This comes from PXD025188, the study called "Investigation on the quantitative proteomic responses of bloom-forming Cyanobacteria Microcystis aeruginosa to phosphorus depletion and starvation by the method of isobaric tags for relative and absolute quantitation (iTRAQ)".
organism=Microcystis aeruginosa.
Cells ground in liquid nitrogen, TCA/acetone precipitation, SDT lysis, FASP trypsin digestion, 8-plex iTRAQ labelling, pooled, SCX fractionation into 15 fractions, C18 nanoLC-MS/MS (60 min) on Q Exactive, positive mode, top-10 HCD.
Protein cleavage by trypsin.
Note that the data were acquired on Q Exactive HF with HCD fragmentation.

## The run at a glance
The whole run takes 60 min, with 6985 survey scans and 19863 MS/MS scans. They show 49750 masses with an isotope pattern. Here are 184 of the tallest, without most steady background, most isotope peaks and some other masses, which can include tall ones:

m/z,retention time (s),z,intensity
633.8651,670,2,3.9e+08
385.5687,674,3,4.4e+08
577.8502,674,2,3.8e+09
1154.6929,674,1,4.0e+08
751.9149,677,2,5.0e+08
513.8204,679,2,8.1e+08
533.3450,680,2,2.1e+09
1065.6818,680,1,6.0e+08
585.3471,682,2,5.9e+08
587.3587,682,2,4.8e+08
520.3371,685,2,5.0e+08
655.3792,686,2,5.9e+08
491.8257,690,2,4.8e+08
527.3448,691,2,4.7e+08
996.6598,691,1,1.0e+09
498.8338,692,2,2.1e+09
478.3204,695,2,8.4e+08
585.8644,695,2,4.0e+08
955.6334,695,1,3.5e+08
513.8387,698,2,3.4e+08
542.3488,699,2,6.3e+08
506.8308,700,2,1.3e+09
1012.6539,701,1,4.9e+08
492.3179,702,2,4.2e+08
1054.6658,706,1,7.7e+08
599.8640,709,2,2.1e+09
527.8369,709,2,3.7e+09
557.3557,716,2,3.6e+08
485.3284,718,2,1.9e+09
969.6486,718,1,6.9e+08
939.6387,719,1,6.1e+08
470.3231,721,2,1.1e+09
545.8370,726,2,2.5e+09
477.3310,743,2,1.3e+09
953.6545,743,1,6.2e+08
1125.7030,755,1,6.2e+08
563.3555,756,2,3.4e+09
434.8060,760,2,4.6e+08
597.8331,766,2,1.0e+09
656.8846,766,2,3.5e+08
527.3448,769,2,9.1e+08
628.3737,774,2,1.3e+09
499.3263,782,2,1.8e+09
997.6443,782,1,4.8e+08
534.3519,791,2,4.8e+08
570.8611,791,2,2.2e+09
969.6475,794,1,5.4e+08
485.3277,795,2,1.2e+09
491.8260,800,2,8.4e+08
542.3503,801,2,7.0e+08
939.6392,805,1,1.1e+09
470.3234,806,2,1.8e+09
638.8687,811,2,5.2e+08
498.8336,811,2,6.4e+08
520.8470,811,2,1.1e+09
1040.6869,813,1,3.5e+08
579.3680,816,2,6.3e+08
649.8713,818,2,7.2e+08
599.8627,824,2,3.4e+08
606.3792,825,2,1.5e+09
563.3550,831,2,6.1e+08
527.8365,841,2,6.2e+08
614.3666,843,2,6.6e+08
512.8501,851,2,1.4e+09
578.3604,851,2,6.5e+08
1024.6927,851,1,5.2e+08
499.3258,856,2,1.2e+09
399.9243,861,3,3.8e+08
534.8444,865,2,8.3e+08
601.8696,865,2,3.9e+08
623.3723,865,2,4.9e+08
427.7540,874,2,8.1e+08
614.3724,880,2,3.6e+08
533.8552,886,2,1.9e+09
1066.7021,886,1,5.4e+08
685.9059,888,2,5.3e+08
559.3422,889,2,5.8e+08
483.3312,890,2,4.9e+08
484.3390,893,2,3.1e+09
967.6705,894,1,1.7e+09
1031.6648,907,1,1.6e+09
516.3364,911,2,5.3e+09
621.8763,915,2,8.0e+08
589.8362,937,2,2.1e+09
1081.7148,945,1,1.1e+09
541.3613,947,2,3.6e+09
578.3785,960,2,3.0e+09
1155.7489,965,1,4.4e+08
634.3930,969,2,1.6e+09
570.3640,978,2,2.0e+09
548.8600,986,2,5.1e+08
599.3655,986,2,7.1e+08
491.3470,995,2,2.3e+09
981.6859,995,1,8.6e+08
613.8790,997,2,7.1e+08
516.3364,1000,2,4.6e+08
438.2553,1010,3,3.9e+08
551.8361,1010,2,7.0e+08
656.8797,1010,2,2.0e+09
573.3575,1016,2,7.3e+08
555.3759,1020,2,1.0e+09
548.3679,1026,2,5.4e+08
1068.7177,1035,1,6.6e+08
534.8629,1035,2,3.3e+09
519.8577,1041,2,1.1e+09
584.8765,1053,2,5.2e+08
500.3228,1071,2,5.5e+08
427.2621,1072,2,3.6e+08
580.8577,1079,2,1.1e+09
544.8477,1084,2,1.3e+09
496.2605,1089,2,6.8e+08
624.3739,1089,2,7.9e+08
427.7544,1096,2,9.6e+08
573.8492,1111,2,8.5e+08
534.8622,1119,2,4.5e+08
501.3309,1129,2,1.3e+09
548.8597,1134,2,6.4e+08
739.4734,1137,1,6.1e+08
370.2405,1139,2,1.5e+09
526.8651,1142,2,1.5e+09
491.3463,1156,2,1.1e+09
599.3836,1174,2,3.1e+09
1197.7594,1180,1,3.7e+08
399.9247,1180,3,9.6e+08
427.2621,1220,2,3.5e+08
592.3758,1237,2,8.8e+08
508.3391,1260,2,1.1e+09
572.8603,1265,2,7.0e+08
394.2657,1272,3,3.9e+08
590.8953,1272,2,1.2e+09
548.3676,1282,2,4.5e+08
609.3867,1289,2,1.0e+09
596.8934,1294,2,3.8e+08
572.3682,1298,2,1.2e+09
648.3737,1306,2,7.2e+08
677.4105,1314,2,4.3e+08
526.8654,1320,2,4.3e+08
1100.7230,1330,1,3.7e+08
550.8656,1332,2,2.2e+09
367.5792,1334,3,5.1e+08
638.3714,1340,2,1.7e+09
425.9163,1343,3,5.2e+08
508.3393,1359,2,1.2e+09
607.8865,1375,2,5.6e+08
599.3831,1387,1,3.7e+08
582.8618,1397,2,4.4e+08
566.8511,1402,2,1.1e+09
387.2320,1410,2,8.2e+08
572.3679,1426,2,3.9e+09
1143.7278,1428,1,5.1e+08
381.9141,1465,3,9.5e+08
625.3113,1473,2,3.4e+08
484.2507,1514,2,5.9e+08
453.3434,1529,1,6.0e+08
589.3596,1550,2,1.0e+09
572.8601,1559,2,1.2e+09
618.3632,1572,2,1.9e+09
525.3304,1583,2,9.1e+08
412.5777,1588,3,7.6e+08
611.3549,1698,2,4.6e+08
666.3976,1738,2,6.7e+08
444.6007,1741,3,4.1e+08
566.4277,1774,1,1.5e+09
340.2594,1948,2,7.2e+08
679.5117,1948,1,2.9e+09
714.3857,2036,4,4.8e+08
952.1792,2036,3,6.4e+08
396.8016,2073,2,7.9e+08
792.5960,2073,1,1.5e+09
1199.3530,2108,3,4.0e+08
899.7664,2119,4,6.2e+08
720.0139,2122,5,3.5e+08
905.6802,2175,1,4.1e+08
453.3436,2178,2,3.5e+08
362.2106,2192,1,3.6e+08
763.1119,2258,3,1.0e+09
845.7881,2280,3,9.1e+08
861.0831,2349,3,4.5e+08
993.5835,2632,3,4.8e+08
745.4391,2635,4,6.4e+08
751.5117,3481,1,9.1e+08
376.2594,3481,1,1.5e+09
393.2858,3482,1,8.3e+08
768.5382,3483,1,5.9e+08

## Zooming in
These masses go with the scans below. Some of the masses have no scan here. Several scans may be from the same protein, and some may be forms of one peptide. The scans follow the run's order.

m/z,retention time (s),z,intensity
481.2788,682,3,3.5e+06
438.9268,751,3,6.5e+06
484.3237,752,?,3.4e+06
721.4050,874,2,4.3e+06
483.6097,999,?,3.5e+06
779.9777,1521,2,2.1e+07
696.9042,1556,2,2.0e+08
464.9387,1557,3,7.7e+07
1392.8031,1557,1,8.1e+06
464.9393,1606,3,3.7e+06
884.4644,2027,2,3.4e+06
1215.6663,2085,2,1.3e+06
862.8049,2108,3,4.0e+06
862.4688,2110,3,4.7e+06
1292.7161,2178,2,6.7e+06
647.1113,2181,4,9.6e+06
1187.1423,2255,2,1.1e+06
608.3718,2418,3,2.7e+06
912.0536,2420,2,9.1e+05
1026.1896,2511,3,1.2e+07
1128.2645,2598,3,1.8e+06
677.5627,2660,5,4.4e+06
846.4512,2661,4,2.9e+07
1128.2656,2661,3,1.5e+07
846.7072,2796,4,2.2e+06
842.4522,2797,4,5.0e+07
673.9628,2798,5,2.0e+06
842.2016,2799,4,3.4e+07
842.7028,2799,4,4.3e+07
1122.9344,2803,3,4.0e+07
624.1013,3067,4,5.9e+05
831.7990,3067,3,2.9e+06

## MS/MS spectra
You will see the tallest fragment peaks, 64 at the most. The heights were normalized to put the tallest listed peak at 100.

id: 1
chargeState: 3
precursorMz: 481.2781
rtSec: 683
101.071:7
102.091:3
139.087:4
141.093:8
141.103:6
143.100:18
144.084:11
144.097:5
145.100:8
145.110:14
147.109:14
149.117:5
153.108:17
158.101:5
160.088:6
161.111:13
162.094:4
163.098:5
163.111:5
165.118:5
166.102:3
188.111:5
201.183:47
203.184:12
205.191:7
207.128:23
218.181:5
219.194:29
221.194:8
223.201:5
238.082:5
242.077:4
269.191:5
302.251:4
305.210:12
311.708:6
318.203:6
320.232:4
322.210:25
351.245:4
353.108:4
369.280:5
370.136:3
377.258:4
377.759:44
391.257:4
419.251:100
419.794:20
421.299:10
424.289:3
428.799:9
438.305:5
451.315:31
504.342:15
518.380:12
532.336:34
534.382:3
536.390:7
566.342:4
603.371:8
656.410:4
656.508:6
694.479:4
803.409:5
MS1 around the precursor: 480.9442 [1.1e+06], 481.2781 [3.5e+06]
Peptide: [iTRAQ8plex]-NLAQSGDK[iTRAQ8plex] with an M+1 precursor
Confidence in the match: fairly confident, 90%
Peaks accounted for:
  101.071 imm(Q)
  305.210 tag ion
  391.257 a1
  419.251 b1
  451.315 y1
  504.342 a2
  532.336 b2
  566.342 y2
  603.371 b3

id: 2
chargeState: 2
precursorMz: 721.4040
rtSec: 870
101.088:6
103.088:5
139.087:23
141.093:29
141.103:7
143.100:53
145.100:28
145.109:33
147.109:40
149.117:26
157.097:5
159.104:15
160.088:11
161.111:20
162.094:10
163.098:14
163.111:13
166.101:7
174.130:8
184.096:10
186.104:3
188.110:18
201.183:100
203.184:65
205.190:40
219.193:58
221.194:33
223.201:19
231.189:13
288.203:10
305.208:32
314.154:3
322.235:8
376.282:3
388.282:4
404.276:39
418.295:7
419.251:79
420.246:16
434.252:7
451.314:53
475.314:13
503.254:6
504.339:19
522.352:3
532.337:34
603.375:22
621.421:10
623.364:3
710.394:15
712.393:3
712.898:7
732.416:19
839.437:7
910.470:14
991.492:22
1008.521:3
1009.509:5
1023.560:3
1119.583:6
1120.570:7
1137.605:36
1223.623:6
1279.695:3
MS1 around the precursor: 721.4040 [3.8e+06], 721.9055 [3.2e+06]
Peptide: [iTRAQ8plex]-NLAQ[Deamidated]SGDK[iTRAQ8plex]
Confidence in the match: confident, 99%
Peaks accounted for:
  419.251 b1
  451.314 y1
  504.339 a2
  532.337 b2
  603.375 b3
  623.364 y3
  710.394 y4
  712.393 precursor-H2O(2+)
  712.898 precursor-NH3(2+)
  732.416 b4
  839.437 y5
  910.470 y6
  991.492 b7
  1023.560 y7

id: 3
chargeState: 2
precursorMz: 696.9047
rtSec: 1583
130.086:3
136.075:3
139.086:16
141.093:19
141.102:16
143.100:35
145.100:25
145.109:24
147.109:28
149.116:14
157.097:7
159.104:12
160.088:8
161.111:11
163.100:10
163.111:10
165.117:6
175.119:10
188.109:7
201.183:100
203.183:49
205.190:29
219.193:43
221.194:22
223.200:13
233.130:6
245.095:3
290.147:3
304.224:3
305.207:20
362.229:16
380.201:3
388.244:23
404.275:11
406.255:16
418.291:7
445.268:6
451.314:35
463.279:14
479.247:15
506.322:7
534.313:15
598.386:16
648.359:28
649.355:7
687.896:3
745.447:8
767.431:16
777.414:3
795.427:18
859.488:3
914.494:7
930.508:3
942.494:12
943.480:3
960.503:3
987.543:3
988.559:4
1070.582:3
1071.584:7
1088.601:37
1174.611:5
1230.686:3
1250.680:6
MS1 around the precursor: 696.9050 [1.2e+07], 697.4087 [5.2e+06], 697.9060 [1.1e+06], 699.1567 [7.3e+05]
Peptide: [iTRAQ8plex]-TGANFFK[iTRAQ8plex]
Confidence in the match: confident, 99%
Peaks accounted for:
  305.207 tag ion
  406.255 b1
  445.268 b2-H2O
  451.314 y1
  463.279 b2
  506.322 a3
  534.313 b3
  598.386 y2
  648.359 b4
  687.896 precursor-H2O(2+)
  745.447 y3
  767.431 a5
  777.414 b5-H2O
  795.427 b5
  859.488 y4
  914.494 a6
  930.508 y5
  942.494 b6
  987.543 y6

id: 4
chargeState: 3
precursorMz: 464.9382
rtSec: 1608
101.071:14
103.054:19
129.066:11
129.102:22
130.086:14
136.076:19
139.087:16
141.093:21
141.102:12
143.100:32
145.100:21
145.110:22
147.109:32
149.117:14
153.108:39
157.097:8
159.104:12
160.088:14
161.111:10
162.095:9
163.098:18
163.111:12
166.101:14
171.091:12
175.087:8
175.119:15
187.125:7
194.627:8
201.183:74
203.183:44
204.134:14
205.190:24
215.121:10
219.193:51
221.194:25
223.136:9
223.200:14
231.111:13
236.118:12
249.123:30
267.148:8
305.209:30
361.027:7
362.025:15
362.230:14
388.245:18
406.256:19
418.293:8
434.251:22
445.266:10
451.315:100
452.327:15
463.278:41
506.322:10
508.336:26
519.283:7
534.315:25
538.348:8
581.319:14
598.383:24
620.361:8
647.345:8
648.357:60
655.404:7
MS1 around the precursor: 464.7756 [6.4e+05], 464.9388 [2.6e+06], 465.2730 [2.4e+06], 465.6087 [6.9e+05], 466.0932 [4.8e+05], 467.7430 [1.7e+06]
Same neutral mass as scan 3, in a different charge state and at about the same time. Shared peaks include scan 3's b1, b2, b3, b4, y1 and y2.
Peptide: [iTRAQ8plex]-TGANFFK[iTRAQ8plex]
Confidence in the match: confident, 99%
Peaks accounted for:
  305.209 tag ion
  406.256 b1
  445.266 b2-H2O
  451.315 y1
  463.278 b2
  506.322 a3
  534.315 b3
  598.383 y2
  620.361 a4
  648.357 b4

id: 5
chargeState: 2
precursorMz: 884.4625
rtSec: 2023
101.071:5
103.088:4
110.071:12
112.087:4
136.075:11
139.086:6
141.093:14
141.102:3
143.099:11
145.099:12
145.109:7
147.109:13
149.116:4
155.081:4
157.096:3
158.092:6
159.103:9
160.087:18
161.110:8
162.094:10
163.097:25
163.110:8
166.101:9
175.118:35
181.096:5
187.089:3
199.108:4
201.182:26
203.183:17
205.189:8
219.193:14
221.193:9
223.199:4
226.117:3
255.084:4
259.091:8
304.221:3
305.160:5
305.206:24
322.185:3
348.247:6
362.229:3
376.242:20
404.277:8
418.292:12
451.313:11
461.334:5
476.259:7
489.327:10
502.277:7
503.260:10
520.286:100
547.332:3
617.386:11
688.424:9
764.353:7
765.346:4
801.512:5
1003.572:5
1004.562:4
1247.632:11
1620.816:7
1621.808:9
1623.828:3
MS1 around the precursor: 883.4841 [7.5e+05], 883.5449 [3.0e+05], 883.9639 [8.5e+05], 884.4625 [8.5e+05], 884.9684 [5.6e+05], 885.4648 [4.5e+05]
Peptide: [iTRAQ8plex]-ALQALSDEDPTFR with an M+1 precursor
Confidence in the match: confident, 99%
Peaks accounted for:
  101.071 imm(Q)
  112.087 imm(R-NH3)
  158.092 y1-NH3
  175.118 y1
  305.160 y2-NH3
  322.185 y2
  348.247 a1
  376.242 b1
  461.334 a2
  489.327 b2
  502.277 y4-H2O
  503.260 y4-NH3
  520.286 y4
  617.386 b3
  688.424 b4
  764.353 y6
  801.512 b5
  1003.572 b7
  1247.632 b9

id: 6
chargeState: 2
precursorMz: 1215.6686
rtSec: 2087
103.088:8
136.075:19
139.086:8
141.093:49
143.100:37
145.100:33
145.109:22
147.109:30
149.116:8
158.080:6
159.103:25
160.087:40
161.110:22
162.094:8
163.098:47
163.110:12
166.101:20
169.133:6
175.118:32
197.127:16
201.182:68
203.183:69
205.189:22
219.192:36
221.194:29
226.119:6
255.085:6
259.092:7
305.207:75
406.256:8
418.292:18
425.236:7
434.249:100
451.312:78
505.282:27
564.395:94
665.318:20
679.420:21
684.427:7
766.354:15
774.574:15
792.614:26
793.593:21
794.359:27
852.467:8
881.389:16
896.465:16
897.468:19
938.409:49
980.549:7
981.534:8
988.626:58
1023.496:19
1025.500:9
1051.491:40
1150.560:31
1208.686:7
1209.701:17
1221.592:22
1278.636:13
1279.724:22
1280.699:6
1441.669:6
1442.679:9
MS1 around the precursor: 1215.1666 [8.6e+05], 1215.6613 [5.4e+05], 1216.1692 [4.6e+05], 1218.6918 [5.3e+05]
Peptide: [iTRAQ8plex]-EAC[Carbamidomethyl]ESGIVAGYPVIDLK[iTRAQ8plex] with an M+1 precursor
Confidence in the match: confident, 99%
Peaks accounted for:
  136.075 imm(Y)
  305.207 tag ion
  406.256 a1
  425.236 int PVID
  434.249 b1
  451.312 y1
  505.282 b2
  564.395 y2
  665.318 b3
  679.420 y3
  794.359 b4
  881.389 b5
  938.409 b6
  988.626 y6
  1023.496 a7
  1051.491 b7
  1150.560 b8
  1208.686 y8
  1221.592 b9
  1278.636 b10
  1279.724 y9
  1441.669 b11
  1442.679 b11 isotope

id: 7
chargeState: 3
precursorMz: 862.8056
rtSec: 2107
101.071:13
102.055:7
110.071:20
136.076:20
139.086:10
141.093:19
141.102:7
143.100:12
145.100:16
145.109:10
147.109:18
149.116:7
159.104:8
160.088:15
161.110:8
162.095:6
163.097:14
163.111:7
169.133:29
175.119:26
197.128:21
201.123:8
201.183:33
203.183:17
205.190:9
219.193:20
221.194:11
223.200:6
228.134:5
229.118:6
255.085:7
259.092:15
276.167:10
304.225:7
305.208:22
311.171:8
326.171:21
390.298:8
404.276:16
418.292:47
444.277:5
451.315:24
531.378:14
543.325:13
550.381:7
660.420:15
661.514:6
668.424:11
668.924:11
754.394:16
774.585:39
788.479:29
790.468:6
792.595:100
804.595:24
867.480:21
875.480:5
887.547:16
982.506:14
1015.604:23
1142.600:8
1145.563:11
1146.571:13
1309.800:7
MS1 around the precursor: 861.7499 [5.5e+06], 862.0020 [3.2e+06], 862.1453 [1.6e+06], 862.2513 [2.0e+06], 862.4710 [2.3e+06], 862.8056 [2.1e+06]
Peptide: [iTRAQ8plex]-ILEQVQPVEVYN[Deamidated]LGAQSHVR with an M+2 precursor
Confidence in the match: fairly confident, 90%
Peaks accounted for:
  101.071 imm(Q)
  102.055 imm(E)
  110.071 imm(H)
  136.076 imm(Y)
  175.119 y1
  326.171 int PVE
  390.298 a1
  418.292 b1
  531.378 b2
  660.420 b3
  754.394 y7
  788.479 b4
  867.480 y8
  887.547 b5
  982.506 y9
  1015.604 b6
  1145.563 y10
  1146.571 y10 isotope

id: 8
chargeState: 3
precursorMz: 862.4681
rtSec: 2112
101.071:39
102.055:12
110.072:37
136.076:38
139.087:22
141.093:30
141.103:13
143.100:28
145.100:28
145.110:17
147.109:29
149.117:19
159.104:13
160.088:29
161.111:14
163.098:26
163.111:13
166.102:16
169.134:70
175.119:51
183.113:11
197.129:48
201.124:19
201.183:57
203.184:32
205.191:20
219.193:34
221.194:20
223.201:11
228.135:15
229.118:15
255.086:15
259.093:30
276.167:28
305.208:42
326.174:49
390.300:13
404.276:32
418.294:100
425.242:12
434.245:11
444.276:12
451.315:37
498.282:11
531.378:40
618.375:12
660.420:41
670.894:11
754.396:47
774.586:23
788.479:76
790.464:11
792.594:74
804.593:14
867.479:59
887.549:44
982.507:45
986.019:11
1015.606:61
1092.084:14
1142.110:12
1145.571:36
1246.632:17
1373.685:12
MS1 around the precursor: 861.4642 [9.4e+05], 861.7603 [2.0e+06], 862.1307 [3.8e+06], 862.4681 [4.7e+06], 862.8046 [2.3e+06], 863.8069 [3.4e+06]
Peptide: [iTRAQ8plex]-ILEQVQPVEVYN[Deamidated]LGAQSHVR with an M+1 precursor
Confidence in the match: fairly confident, 90%
Peaks accounted for:
  101.071 imm(Q)
  102.055 imm(E)
  110.072 imm(H)
  136.076 imm(Y)
  175.119 y1
  326.174 int PVE
  390.300 a1
  418.294 b1
  425.242 y8-H2O(2+)
  434.245 y8(2+)
  498.282 y4
  531.378 b2
  660.420 b3
  754.396 y7
  788.479 b4
  867.479 y8
  887.549 b5
  982.507 y9
  1015.606 b6
  1145.571 y10
  1373.685 y12

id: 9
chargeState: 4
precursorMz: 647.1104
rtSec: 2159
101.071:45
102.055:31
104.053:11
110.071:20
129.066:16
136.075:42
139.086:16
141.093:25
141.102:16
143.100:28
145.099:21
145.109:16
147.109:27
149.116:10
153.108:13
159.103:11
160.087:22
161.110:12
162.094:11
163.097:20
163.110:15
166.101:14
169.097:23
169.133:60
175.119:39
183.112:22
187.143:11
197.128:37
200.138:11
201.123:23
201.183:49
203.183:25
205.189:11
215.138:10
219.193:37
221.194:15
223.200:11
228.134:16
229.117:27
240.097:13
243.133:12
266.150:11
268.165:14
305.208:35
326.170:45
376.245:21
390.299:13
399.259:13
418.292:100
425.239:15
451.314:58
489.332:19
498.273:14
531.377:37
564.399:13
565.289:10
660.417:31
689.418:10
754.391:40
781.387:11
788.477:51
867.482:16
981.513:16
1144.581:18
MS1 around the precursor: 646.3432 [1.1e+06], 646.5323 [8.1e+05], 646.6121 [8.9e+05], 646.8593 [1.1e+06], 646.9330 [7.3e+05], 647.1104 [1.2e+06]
Peptide: [iTRAQ8plex]-ILEQVQPVEVYNLGAQSHVR with an M+2 precursor
Confidence in the match: fairly confident, 95%
Peaks accounted for:
  101.071 imm(Q)
  102.055 imm(E)
  110.071 imm(H)
  136.075 imm(Y)
  175.119 y1
  305.208 tag ion
  326.170 int PVE
  390.299 a1
  418.292 b1
  425.239 y8-H2O(2+)
  498.273 y4
  531.377 b2
  660.417 b3
  754.391 y7
  788.477 b4
  867.482 y8
  981.513 y9
  1144.581 y10

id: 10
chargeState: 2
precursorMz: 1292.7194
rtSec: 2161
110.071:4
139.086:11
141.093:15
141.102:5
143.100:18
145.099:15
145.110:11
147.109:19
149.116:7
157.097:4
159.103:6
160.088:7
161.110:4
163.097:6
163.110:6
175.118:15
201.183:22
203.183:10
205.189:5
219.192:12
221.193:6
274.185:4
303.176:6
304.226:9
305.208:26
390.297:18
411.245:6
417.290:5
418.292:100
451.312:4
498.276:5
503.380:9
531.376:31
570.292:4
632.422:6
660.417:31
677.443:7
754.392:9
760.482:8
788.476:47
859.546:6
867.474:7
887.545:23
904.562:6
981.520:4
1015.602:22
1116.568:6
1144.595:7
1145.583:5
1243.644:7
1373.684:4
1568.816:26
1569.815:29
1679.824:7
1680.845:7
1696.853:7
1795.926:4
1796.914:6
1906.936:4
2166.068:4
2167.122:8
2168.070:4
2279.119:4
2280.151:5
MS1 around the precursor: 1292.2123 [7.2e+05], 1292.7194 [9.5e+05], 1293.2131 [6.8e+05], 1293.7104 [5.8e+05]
Peptide: [iTRAQ8plex]-ILEQVQPVEVYNLGAQSHVR with an M+1 precursor
Confidence in the match: confident, 99%
Peaks accounted for:
  110.071 imm(H)
  175.118 y1
  274.185 y2
  305.208 tag ion
  390.297 a1
  411.245 y3
  418.292 b1
  498.276 y4
  503.380 a2
  531.376 b2
  632.422 a3
  660.417 b3
  754.392 y7
  760.482 a4
  788.476 b4
  859.546 a5
  867.474 y8
  887.545 b5
  981.520 y9
  1015.602 b6
  1243.644 y11
  1568.816 y14
  1569.815 y14 isotope
  1679.824 y15-NH3
  1696.853 y15
  1795.926 y16
  1796.914 y16 isotope

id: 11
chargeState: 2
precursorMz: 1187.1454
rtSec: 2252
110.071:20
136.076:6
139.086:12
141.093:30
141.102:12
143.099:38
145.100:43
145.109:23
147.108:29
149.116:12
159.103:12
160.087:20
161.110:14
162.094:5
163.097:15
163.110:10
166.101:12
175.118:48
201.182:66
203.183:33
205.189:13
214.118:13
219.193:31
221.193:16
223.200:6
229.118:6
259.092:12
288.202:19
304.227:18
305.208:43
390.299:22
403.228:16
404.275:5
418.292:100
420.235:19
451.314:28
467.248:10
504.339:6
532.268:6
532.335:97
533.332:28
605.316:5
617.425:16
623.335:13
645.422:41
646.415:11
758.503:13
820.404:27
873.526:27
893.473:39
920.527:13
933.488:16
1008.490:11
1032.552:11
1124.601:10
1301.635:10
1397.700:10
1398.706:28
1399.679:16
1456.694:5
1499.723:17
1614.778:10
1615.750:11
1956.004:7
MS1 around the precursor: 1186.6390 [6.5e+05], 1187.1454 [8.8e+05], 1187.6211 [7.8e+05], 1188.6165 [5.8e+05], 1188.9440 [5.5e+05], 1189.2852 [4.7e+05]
Peptide: [iTRAQ8plex]-INIIDTPGHVDFTIEVER with an M+1 precursor
Confidence in the match: confident, 99%
Peaks accounted for:
  110.071 imm(H)
  175.118 y1
  305.208 tag ion
  390.299 a1
  403.228 y3
  418.292 b1
  504.339 a2
  532.268 y4
  532.335 b2
  617.425 a3
  645.422 b3
  758.503 b4
  873.526 b5
  893.473 y7
  1008.490 y8
  1301.635 y11
  1398.706 y12
  1499.723 y13
  1614.778 y14

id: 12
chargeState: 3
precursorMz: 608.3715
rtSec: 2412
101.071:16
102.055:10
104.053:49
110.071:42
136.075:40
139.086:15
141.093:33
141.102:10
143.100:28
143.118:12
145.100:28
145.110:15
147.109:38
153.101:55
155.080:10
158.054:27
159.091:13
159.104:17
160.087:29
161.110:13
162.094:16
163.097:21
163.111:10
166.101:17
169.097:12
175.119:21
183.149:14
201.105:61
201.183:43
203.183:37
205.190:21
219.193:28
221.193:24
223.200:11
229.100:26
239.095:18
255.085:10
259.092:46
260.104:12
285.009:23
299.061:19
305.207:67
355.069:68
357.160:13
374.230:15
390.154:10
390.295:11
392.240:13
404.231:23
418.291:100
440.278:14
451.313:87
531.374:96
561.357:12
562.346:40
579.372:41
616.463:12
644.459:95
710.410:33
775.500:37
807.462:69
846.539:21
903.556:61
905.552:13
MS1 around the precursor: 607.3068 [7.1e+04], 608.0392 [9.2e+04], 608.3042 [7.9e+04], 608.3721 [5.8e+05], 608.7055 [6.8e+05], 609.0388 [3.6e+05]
Peptide: [iTRAQ8plex]-ILIMAGIPMQK[iTRAQ8plex]
Confidence in the match: confident, 99%
Peaks accounted for:
  101.071 imm(Q)
  104.053 imm(M)
  260.104 int MAG
  305.207 tag ion
  390.295 a1
  404.231 y4(2+)
  418.291 b1
  451.313 y1
  531.374 b2
  561.357 y2-H2O
  562.346 y2-NH3
  579.372 y2
  616.463 a3
  644.459 b3
  710.410 y3
  775.500 b4
  807.462 y4
  846.539 b5
  903.556 b6

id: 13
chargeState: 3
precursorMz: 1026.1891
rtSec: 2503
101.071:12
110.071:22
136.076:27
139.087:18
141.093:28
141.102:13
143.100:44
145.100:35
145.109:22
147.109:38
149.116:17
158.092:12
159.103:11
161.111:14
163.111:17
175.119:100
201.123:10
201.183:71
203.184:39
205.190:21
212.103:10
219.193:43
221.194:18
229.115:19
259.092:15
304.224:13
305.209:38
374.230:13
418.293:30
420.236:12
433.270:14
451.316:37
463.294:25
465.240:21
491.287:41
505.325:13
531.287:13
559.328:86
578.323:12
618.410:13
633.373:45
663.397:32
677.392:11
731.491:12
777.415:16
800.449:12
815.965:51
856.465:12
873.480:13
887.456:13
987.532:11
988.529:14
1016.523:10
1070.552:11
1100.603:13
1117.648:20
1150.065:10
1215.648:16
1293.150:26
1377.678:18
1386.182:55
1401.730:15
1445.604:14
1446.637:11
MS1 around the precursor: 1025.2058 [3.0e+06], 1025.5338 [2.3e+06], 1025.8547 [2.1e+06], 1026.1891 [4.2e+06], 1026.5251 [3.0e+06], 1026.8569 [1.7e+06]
Peptide: [iTRAQ8plex]-WGTQC[Carbamidomethyl]YTEDVISVDLSQRPFTIR with an M+1 precursor
Confidence in the match: fairly confident, 90%
Peaks accounted for:
  101.071 imm(Q)
  136.076 imm(Y)
  158.092 y1-NH3
  175.119 y1
  201.123 int IS
  463.294 a1
  491.287 b1
  559.328 y9(2+)
  633.373 y5
  777.415 b4
  815.965 y14(2+)
  873.480 y15(2+)
  987.532 y8-NH3
  988.529 y17(2+)
  1100.603 y9-NH3
  1117.648 y9
  1150.065 y19(2+)
  1215.648 y10-NH3
  1293.150 y22(2+)
  1386.182 b21-NH3(2+)
  1401.730 y12-NH3
  1445.604 b9

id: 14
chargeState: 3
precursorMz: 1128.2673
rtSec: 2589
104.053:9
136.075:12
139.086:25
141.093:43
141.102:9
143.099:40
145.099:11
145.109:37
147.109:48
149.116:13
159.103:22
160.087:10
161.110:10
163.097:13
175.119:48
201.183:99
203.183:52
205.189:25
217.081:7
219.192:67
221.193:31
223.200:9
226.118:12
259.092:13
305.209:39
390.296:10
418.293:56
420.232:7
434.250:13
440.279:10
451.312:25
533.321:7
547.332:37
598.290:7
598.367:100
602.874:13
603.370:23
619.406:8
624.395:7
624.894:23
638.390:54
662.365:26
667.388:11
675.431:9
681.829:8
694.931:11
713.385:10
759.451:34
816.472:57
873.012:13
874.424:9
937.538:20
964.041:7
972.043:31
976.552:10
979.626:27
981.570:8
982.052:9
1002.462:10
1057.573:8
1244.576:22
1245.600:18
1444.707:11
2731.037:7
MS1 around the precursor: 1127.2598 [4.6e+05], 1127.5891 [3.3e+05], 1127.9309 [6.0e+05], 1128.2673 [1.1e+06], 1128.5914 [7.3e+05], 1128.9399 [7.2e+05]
Peptide: [iTRAQ8plex]-IEK[iTRAQ8plex]PQAIENLESIIEEC[Carbamidomethyl]DGIM[Oxidation]VAR with an M+1 precursor
Confidence in the match: confident, 99%
Peaks accounted for:
  104.053 imm(M)
  175.119 y1
  305.209 tag ion
  390.296 a1
  418.293 b1
  547.332 b2
  602.874 b5(2+)
  603.370 b5(2+) isotope
  638.390 b6(2+)
  694.931 b7(2+)
  713.385 y7-CH4SO
  759.451 b8(2+)
  816.472 b9(2+)
  873.012 b10(2+)
  937.538 b11(2+)
  972.043 b12-H2O(2+)
  979.626 b3
  1244.576 y11-CH4SO

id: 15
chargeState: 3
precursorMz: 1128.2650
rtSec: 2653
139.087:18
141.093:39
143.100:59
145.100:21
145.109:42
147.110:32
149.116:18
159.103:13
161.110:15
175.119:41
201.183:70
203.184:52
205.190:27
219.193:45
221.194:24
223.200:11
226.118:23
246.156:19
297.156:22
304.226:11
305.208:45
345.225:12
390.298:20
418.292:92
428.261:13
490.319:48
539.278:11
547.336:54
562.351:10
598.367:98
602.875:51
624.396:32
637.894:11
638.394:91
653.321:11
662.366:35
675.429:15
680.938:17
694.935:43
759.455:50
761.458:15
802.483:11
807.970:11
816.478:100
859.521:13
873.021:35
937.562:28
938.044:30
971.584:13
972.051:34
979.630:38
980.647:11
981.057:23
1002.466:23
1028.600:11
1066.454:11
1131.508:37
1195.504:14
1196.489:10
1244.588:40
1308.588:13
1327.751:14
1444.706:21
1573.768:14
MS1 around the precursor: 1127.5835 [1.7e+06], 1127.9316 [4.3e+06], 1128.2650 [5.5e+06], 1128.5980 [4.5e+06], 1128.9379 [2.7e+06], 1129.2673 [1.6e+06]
Peptide: [iTRAQ8plex]-IEK[iTRAQ8plex]PQAIENLESIIEEC[Carbamidomethyl]DGIM[Oxidation]VAR with an M+1 precursor
Confidence in the match: confident, 99%
Peaks accounted for:
  175.119 y1
  226.118 int PQ
  246.156 y2
  297.156 int PQA
  305.208 tag ion
  345.225 y3
  390.298 a1
  418.292 b1
  428.261 y4-CH4SO
  490.319 b3(2+)
  539.278 int PQAIE
  547.336 b2
  562.351 int EK[iTRAQ8plex]
  598.367 y6-CH4SO
  602.875 b5(2+)
  638.394 b6(2+)
  653.321 int PQAIEN
  662.366 y6
  694.935 b7(2+)
  759.455 b8(2+)
  807.970 b9-NH3(2+)
  816.478 b9(2+)
  873.021 b10(2+)
  972.051 b12-H2O(2+)
  979.630 b3
  981.057 b12(2+)
  1002.466 y9-CH4SO
  1028.600 b13-H2O(2+)
  1066.454 y9
  1131.508 y10-CH4SO
  1195.504 y10
  1244.588 y11-CH4SO
  1308.588 y11
  1444.706 y13-CH4SO

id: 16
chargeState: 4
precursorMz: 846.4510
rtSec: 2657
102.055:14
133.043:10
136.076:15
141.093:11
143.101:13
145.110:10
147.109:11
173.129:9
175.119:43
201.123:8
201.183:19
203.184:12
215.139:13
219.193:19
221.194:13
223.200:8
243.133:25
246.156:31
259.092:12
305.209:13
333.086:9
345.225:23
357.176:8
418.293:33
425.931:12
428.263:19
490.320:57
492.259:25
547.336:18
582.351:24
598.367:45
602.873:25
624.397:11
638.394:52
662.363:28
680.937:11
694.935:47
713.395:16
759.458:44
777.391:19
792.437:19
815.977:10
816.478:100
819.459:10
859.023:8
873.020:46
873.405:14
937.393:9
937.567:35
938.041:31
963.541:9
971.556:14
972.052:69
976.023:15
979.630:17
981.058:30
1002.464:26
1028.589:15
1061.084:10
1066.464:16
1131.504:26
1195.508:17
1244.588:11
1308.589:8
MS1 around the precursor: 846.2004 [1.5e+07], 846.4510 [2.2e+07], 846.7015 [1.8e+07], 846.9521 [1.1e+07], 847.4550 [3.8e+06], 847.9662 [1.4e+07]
Peptide: [iTRAQ8plex]-IEK[iTRAQ8plex]PQAIENLESIIEEC[Carbamidomethyl]DGIM[Oxidation]VAR with an M+1 precursor
Confidence in the match: confident, 99%
Peaks accounted for:
  102.055 imm(E)
  133.043 imm(C(cam))
  173.129 int SI-CO
  175.119 y1
  201.123 int SI
  215.139 int IE-CO
  243.133 int IE
  246.156 y2
  259.092 int EE
  305.209 tag ion
  333.086 int C[Carbamidomethyl]DG
  345.225 y3
  357.176 int IEN
  418.293 b1
  428.263 y4-CH4SO
  490.320 b3(2+)
  492.259 y4
  547.336 b2
  598.367 y6-CH4SO
  602.873 b5(2+)
  638.394 b6(2+)
  662.363 y6
  694.935 b7(2+)
  713.395 y7-CH4SO
  759.458 b8(2+)
  777.391 y7
  816.478 b9(2+)
  873.020 b10(2+)
  972.052 b12-H2O(2+)
  979.630 b3
  981.058 b12(2+)
  1002.464 y9-CH4SO
  1028.589 b13-H2O(2+)
  1066.464 y9
  1131.504 y10-CH4SO
  1195.508 y10
  1244.588 y11-CH4SO
  1308.589 y11

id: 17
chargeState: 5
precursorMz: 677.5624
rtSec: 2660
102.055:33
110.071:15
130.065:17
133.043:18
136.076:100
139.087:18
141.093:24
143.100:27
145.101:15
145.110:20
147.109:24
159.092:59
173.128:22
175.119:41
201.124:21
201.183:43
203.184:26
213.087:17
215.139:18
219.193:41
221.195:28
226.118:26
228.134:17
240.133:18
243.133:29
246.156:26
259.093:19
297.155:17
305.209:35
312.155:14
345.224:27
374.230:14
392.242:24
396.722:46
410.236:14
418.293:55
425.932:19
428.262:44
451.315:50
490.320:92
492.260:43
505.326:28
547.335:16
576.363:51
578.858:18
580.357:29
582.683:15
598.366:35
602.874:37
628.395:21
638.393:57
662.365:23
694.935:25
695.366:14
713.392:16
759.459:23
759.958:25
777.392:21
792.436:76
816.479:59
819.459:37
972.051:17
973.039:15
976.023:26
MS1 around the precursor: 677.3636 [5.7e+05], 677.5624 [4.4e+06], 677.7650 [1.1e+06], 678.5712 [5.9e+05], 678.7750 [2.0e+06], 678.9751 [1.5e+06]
Peptide: [iTRAQ8plex]-IEK[iTRAQ8plex]PQAIENLESIIEEC[Carbamidomethyl]DGIM[Oxidation]VAR with an M+2 precursor
Confidence in the match: confident, 98%
Peaks accounted for:
  102.055 imm(E)
  133.043 imm(C(cam))
  175.119 y1
  246.156 y2
  297.155 int PQA
  305.209 tag ion
  345.224 y3
  410.236 int PQAI
  418.293 b1
  428.262 y4-CH4SO
  490.320 b3(2+)
  492.260 y4
  547.335 b2
  598.366 y6-CH4SO
  602.874 b5(2+)
  638.393 b6(2+)
  662.365 y6
  694.935 b7(2+)
  713.392 y7-CH4SO
  759.459 b8(2+)
  759.958 b8(2+) isotope
  777.392 y7
  816.479 b9(2+)
  972.051 b12-H2O(2+)

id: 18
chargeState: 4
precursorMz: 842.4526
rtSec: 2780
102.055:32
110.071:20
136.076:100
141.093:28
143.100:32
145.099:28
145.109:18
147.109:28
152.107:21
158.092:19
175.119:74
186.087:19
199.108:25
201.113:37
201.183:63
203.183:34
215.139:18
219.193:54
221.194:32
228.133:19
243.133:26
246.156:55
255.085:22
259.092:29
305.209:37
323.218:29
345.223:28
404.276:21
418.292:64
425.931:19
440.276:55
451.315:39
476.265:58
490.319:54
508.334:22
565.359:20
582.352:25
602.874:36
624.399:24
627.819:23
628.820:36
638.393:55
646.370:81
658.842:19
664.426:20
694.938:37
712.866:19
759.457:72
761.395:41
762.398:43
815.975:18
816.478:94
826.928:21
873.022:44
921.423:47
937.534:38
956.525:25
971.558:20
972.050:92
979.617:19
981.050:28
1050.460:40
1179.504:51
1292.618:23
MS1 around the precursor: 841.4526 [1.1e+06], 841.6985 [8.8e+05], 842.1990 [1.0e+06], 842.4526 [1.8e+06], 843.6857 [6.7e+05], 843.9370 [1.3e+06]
Peptide: [iTRAQ8plex]-IEK[iTRAQ8plex]PQAIENLESIIEEC[Carbamidomethyl]DGIMVAR with an M+1 precursor
Confidence in the match: confident, 99%
Peaks accounted for:
  102.055 imm(E)
  158.092 y1-NH3
  175.119 y1
  215.139 int IE-CO
  228.133 int NL
  243.133 int IE
  246.156 y2
  259.092 int EE
  305.209 tag ion
  345.223 y3
  418.292 b1
  476.265 y4
  490.319 b3(2+)
  602.874 b5(2+)
  638.393 b6(2+)
  646.370 y6
  694.938 b7(2+)
  759.457 b8(2+)
  761.395 y7
  762.398 y7 isotope
  816.478 b9(2+)
  873.022 b10(2+)
  921.423 y8
  937.534 b11(2+)
  972.050 b12-H2O(2+)
  979.617 b3
  981.050 b12(2+)
  1050.460 y9
  1179.504 y10

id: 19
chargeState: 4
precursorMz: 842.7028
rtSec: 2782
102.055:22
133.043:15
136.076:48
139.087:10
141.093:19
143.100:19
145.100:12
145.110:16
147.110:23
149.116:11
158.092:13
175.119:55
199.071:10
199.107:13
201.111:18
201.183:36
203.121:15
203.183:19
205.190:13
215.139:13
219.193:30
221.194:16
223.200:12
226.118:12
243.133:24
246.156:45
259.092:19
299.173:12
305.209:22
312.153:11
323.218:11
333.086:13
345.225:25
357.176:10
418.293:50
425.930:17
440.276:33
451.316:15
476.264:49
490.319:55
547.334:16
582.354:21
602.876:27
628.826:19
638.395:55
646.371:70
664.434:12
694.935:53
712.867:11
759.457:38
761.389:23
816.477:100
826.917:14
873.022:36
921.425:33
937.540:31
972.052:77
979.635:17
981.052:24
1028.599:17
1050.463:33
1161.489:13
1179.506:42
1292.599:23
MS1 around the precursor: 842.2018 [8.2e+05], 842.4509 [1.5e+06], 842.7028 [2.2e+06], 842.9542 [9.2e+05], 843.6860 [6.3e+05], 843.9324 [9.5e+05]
Peptide: [iTRAQ8plex]-IEK[iTRAQ8plex]PQAIENLESIIEEC[Carbamidomethyl]DGIMVAR with an M+2 precursor
Confidence in the match: confident, 99%
Peaks accounted for:
  102.055 imm(E)
  133.043 imm(C(cam))
  158.092 y1-NH3
  175.119 y1
  215.139 int IE-CO
  226.118 int PQ
  243.133 int IE
  246.156 y2
  259.092 int EE
  305.209 tag ion
  333.086 int C[Carbamidomethyl]DG
  345.225 y3
  357.176 int IEN
  418.293 b1
  476.264 y4
  490.319 b3(2+)
  547.334 b2
  602.876 b5(2+)
  638.395 b6(2+)
  646.371 y6
  694.935 b7(2+)
  759.457 b8(2+)
  761.389 y7
  816.477 b9(2+)
  873.022 b10(2+)
  921.425 y8
  937.540 b11(2+)
  972.052 b12-H2O(2+)
  979.635 b3
  981.052 b12(2+)
  1028.599 b13-H2O(2+)
  1050.463 y9
  1161.489 y10-H2O
  1179.506 y10
  1292.599 y11

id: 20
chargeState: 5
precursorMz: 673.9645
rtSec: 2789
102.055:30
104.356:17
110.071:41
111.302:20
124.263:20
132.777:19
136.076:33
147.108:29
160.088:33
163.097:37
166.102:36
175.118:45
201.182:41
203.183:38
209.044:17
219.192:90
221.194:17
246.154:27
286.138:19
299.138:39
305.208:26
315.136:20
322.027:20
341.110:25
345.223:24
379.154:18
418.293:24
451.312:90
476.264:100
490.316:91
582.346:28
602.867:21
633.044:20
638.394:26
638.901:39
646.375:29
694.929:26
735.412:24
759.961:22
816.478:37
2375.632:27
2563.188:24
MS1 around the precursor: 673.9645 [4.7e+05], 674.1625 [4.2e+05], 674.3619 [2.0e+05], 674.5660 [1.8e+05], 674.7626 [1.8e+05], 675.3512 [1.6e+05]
Peptide: [iTRAQ8plex]-IEK[iTRAQ8plex]PQAIENLESIIEEC[Carbamidomethyl]DGIMVAR
Confidence in the match: fairly confident, 90%
Peaks accounted for:
  102.055 imm(E)
  175.118 y1
  246.154 y2
  286.138 int DGI
  345.223 y3
  418.293 b1
  476.264 y4
  490.316 b3(2+)
  602.867 b5(2+)
  638.394 b6(2+)
  638.901 b6(2+) isotope
  646.375 y6
  694.929 b7(2+)
  816.478 b9(2+)

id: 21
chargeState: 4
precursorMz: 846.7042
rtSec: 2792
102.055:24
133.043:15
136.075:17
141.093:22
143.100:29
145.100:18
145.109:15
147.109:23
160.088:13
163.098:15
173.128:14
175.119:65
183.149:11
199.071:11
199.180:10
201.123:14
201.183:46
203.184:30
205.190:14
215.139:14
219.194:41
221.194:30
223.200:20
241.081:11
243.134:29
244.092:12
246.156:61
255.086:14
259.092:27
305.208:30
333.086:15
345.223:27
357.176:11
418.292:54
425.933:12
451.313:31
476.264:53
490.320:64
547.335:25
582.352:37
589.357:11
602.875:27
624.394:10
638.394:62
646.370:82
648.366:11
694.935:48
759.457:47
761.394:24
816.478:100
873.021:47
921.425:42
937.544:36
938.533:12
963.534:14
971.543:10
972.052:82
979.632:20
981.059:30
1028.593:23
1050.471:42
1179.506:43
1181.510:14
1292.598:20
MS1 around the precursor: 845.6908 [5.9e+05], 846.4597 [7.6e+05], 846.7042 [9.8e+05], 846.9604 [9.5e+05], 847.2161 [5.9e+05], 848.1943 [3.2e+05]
Peptide: [iTRAQ8plex]-IEK[iTRAQ8plex]PQAIENLESIIEEC[Carbamidomethyl]DGIM[Oxidation]VAR with an M+2 precursor
Confidence in the match: confident, 98%
Peaks accounted for:
  102.055 imm(E)
  133.043 imm(C(cam))
  173.128 int SI-CO
  175.119 y1
  201.123 int SI
  215.139 int IE-CO
  241.081 int EE-H2O
  243.134 int IE
  244.092 int EN
  246.156 y2
  259.092 int EE
  305.208 tag ion
  333.086 int C[Carbamidomethyl]DG
  345.223 y3
  357.176 int IEN
  418.292 b1
  490.320 b3(2+)
  547.335 b2
  602.875 b5(2+)
  638.394 b6(2+)
  694.935 b7(2+)
  759.457 b8(2+)
  816.478 b9(2+)
  873.021 b10(2+)
  937.544 b11(2+)
  972.052 b12-H2O(2+)
  979.632 b3
  981.059 b12(2+)
  1028.593 b13-H2O(2+)

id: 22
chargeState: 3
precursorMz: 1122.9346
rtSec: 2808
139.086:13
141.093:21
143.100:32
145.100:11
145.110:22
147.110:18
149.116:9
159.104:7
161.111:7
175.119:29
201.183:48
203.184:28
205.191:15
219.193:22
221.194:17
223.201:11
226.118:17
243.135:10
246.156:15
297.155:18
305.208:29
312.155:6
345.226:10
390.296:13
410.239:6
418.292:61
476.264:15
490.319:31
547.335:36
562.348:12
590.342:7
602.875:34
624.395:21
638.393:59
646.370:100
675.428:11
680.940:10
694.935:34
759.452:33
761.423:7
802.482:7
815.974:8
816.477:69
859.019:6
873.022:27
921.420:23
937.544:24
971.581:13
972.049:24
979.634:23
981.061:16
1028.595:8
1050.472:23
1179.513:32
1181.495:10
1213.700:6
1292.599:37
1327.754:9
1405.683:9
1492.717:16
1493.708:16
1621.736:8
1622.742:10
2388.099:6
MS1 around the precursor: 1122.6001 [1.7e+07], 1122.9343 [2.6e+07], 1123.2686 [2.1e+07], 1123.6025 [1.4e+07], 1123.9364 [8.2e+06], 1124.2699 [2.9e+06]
Peptide: [iTRAQ8plex]-IEK[iTRAQ8plex]PQAIENLESIIEEC[Carbamidomethyl]DGIMVAR with an M+1 precursor
Confidence in the match: confident, 99%
Peaks accounted for:
  175.119 y1
  226.118 int PQ
  243.135 int IE
  246.156 y2
  297.155 int PQA
  345.226 y3
  390.296 a1
  410.239 int PQAI
  418.292 b1
  476.264 y4
  490.319 b3(2+)
  547.335 b2
  562.348 int EK[iTRAQ8plex]
  602.875 b5(2+)
  638.393 b6(2+)
  646.370 y6
  694.935 b7(2+)
  759.452 b8(2+)
  816.477 b9(2+)
  873.022 b10(2+)
  921.420 y8
  937.544 b11(2+)
  972.049 b12-H2O(2+)
  979.634 b3
  981.061 b12(2+)
  1028.595 b13-H2O(2+)
  1050.472 y9
  1179.513 y10
  1292.599 y11
  1405.683 y12
  1492.717 y13
  1493.708 y13 isotope
  1621.736 y14
  1622.742 y14 isotope

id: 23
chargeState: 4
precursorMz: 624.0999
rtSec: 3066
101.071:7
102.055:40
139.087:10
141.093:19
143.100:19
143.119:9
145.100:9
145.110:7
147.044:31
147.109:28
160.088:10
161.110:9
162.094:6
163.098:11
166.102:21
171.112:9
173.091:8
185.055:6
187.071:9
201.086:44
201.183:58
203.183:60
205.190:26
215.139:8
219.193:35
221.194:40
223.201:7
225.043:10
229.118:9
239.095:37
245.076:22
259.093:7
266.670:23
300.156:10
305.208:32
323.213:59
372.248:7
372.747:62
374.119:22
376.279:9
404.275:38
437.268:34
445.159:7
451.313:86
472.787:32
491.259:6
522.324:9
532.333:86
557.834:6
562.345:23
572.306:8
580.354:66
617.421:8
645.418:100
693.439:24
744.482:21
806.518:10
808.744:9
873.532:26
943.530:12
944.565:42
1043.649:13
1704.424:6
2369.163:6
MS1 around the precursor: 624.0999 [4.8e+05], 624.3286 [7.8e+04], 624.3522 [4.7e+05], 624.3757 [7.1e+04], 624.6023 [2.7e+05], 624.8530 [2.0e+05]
Peptide: [iTRAQ8plex]-VQLVEAVAEADEELLEK[iTRAQ8plex]
Confidence in the match: confident, 99%
Peaks accounted for:
  102.055 imm(E)
  305.208 tag ion
  376.279 a1
  404.275 b1
  451.313 y1
  532.333 b2
  562.345 y2-H2O
  580.354 y2
  617.421 a3
  645.418 b3
  693.439 y3
  744.482 b4
  806.518 y4
  873.532 b5
  944.565 b6

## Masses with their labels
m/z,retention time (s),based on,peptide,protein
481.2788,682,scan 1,[iTRAQ8plex]-NLAQSGDK[iTRAQ8plex] with an M+1 precursor,Pyruvate kinase (B0JGV0)
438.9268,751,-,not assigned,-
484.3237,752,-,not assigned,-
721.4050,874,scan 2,[iTRAQ8plex]-NLAQ[Deamidated]SGDK[iTRAQ8plex],Pyruvate kinase (B0JGV0)
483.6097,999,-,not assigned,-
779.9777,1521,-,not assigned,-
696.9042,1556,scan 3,[iTRAQ8plex]-TGANFFK[iTRAQ8plex],fus
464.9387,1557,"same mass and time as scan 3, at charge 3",[iTRAQ8plex]-TGANFFK[iTRAQ8plex],fus
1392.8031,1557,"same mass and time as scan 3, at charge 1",[iTRAQ8plex]-TGANFFK[iTRAQ8plex],fus
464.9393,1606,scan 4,[iTRAQ8plex]-TGANFFK[iTRAQ8plex],fus
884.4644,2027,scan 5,[iTRAQ8plex]-ALQALSDEDPTFR with an M+1 precursor,fus
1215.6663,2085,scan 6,[iTRAQ8plex]-EAC[Carbamidomethyl]ESGIVAGYPVIDLK[iTRAQ8plex] with an M+1 precursor,fus
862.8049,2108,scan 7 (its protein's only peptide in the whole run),[iTRAQ8plex]-ILEQVQPVEVYN[Deamidated]LGAQSHVR with an M+2 precursor,gmd (rests on one peptide)
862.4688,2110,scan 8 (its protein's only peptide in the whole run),[iTRAQ8plex]-ILEQVQPVEVYN[Deamidated]LGAQSHVR with an M+1 precursor,gmd (rests on one peptide)
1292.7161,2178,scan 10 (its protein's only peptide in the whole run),[iTRAQ8plex]-ILEQVQPVEVYNLGAQSHVR with an M+1 precursor,gmd (rests on one peptide)
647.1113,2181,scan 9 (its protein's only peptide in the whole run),[iTRAQ8plex]-ILEQVQPVEVYNLGAQSHVR with an M+2 precursor,gmd (rests on one peptide)
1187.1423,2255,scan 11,[iTRAQ8plex]-INIIDTPGHVDFTIEVER with an M+1 precursor,fus
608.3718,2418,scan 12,[iTRAQ8plex]-ILIMAGIPMQK[iTRAQ8plex],Pyruvate kinase (B0JGV0)
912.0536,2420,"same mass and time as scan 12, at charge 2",[iTRAQ8plex]-ILIMAGIPMQK[iTRAQ8plex],Pyruvate kinase (B0JGV0)
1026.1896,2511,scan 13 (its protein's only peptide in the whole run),[iTRAQ8plex]-WGTQC[Carbamidomethyl]YTEDVISVDLSQRPFTIR with an M+1 precursor,Thioredoxin reductase (B0JY64) (rests on one peptide)
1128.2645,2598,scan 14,[iTRAQ8plex]-IEK[iTRAQ8plex]PQAIENLESIIEEC[Carbamidomethyl]DGIM[Oxidation]VAR with an M+1 precursor,Pyruvate kinase (B0JGV0)
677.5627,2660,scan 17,[iTRAQ8plex]-IEK[iTRAQ8plex]PQAIENLESIIEEC[Carbamidomethyl]DGIM[Oxidation]VAR with an M+2 precursor,Pyruvate kinase (B0JGV0)
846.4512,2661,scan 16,[iTRAQ8plex]-IEK[iTRAQ8plex]PQAIENLESIIEEC[Carbamidomethyl]DGIM[Oxidation]VAR with an M+1 precursor,Pyruvate kinase (B0JGV0)
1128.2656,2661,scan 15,[iTRAQ8plex]-IEK[iTRAQ8plex]PQAIENLESIIEEC[Carbamidomethyl]DGIM[Oxidation]VAR with an M+1 precursor,Pyruvate kinase (B0JGV0)
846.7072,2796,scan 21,[iTRAQ8plex]-IEK[iTRAQ8plex]PQAIENLESIIEEC[Carbamidomethyl]DGIM[Oxidation]VAR with an M+2 precursor,Pyruvate kinase (B0JGV0)
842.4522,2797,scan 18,[iTRAQ8plex]-IEK[iTRAQ8plex]PQAIENLESIIEEC[Carbamidomethyl]DGIMVAR with an M+1 precursor,Pyruvate kinase (B0JGV0)
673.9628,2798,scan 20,[iTRAQ8plex]-IEK[iTRAQ8plex]PQAIENLESIIEEC[Carbamidomethyl]DGIMVAR,Pyruvate kinase (B0JGV0)
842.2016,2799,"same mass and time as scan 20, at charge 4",[iTRAQ8plex]-IEK[iTRAQ8plex]PQAIENLESIIEEC[Carbamidomethyl]DGIMVAR,Pyruvate kinase (B0JGV0)
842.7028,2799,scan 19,[iTRAQ8plex]-IEK[iTRAQ8plex]PQAIENLESIIEEC[Carbamidomethyl]DGIMVAR with an M+2 precursor,Pyruvate kinase (B0JGV0)
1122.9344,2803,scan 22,[iTRAQ8plex]-IEK[iTRAQ8plex]PQAIENLESIIEEC[Carbamidomethyl]DGIMVAR with an M+1 precursor,Pyruvate kinase (B0JGV0)
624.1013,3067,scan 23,[iTRAQ8plex]-VQLVEAVAEADEELLEK[iTRAQ8plex],fus
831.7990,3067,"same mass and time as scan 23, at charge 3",[iTRAQ8plex]-VQLVEAVAEADEELLEK[iTRAQ8plex],fus

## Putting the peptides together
- Scans 1, 2, 12, 14, 15, 16, 17, 18, 19, 20, 21 and 22: 3 peptides of Pyruvate kinase (MAE_55440, B0JGV0). These scans cover residues 224-247 and 442-460 of its 473 residues.
- Scans 3, 4, 5, 6, 11 and 23: 5 peptides of Elongation factor G (fus, B0JSE1). These scans cover residues 68-85, 131-137, 203-219, 414-426 and 535-551 of its 682 residues.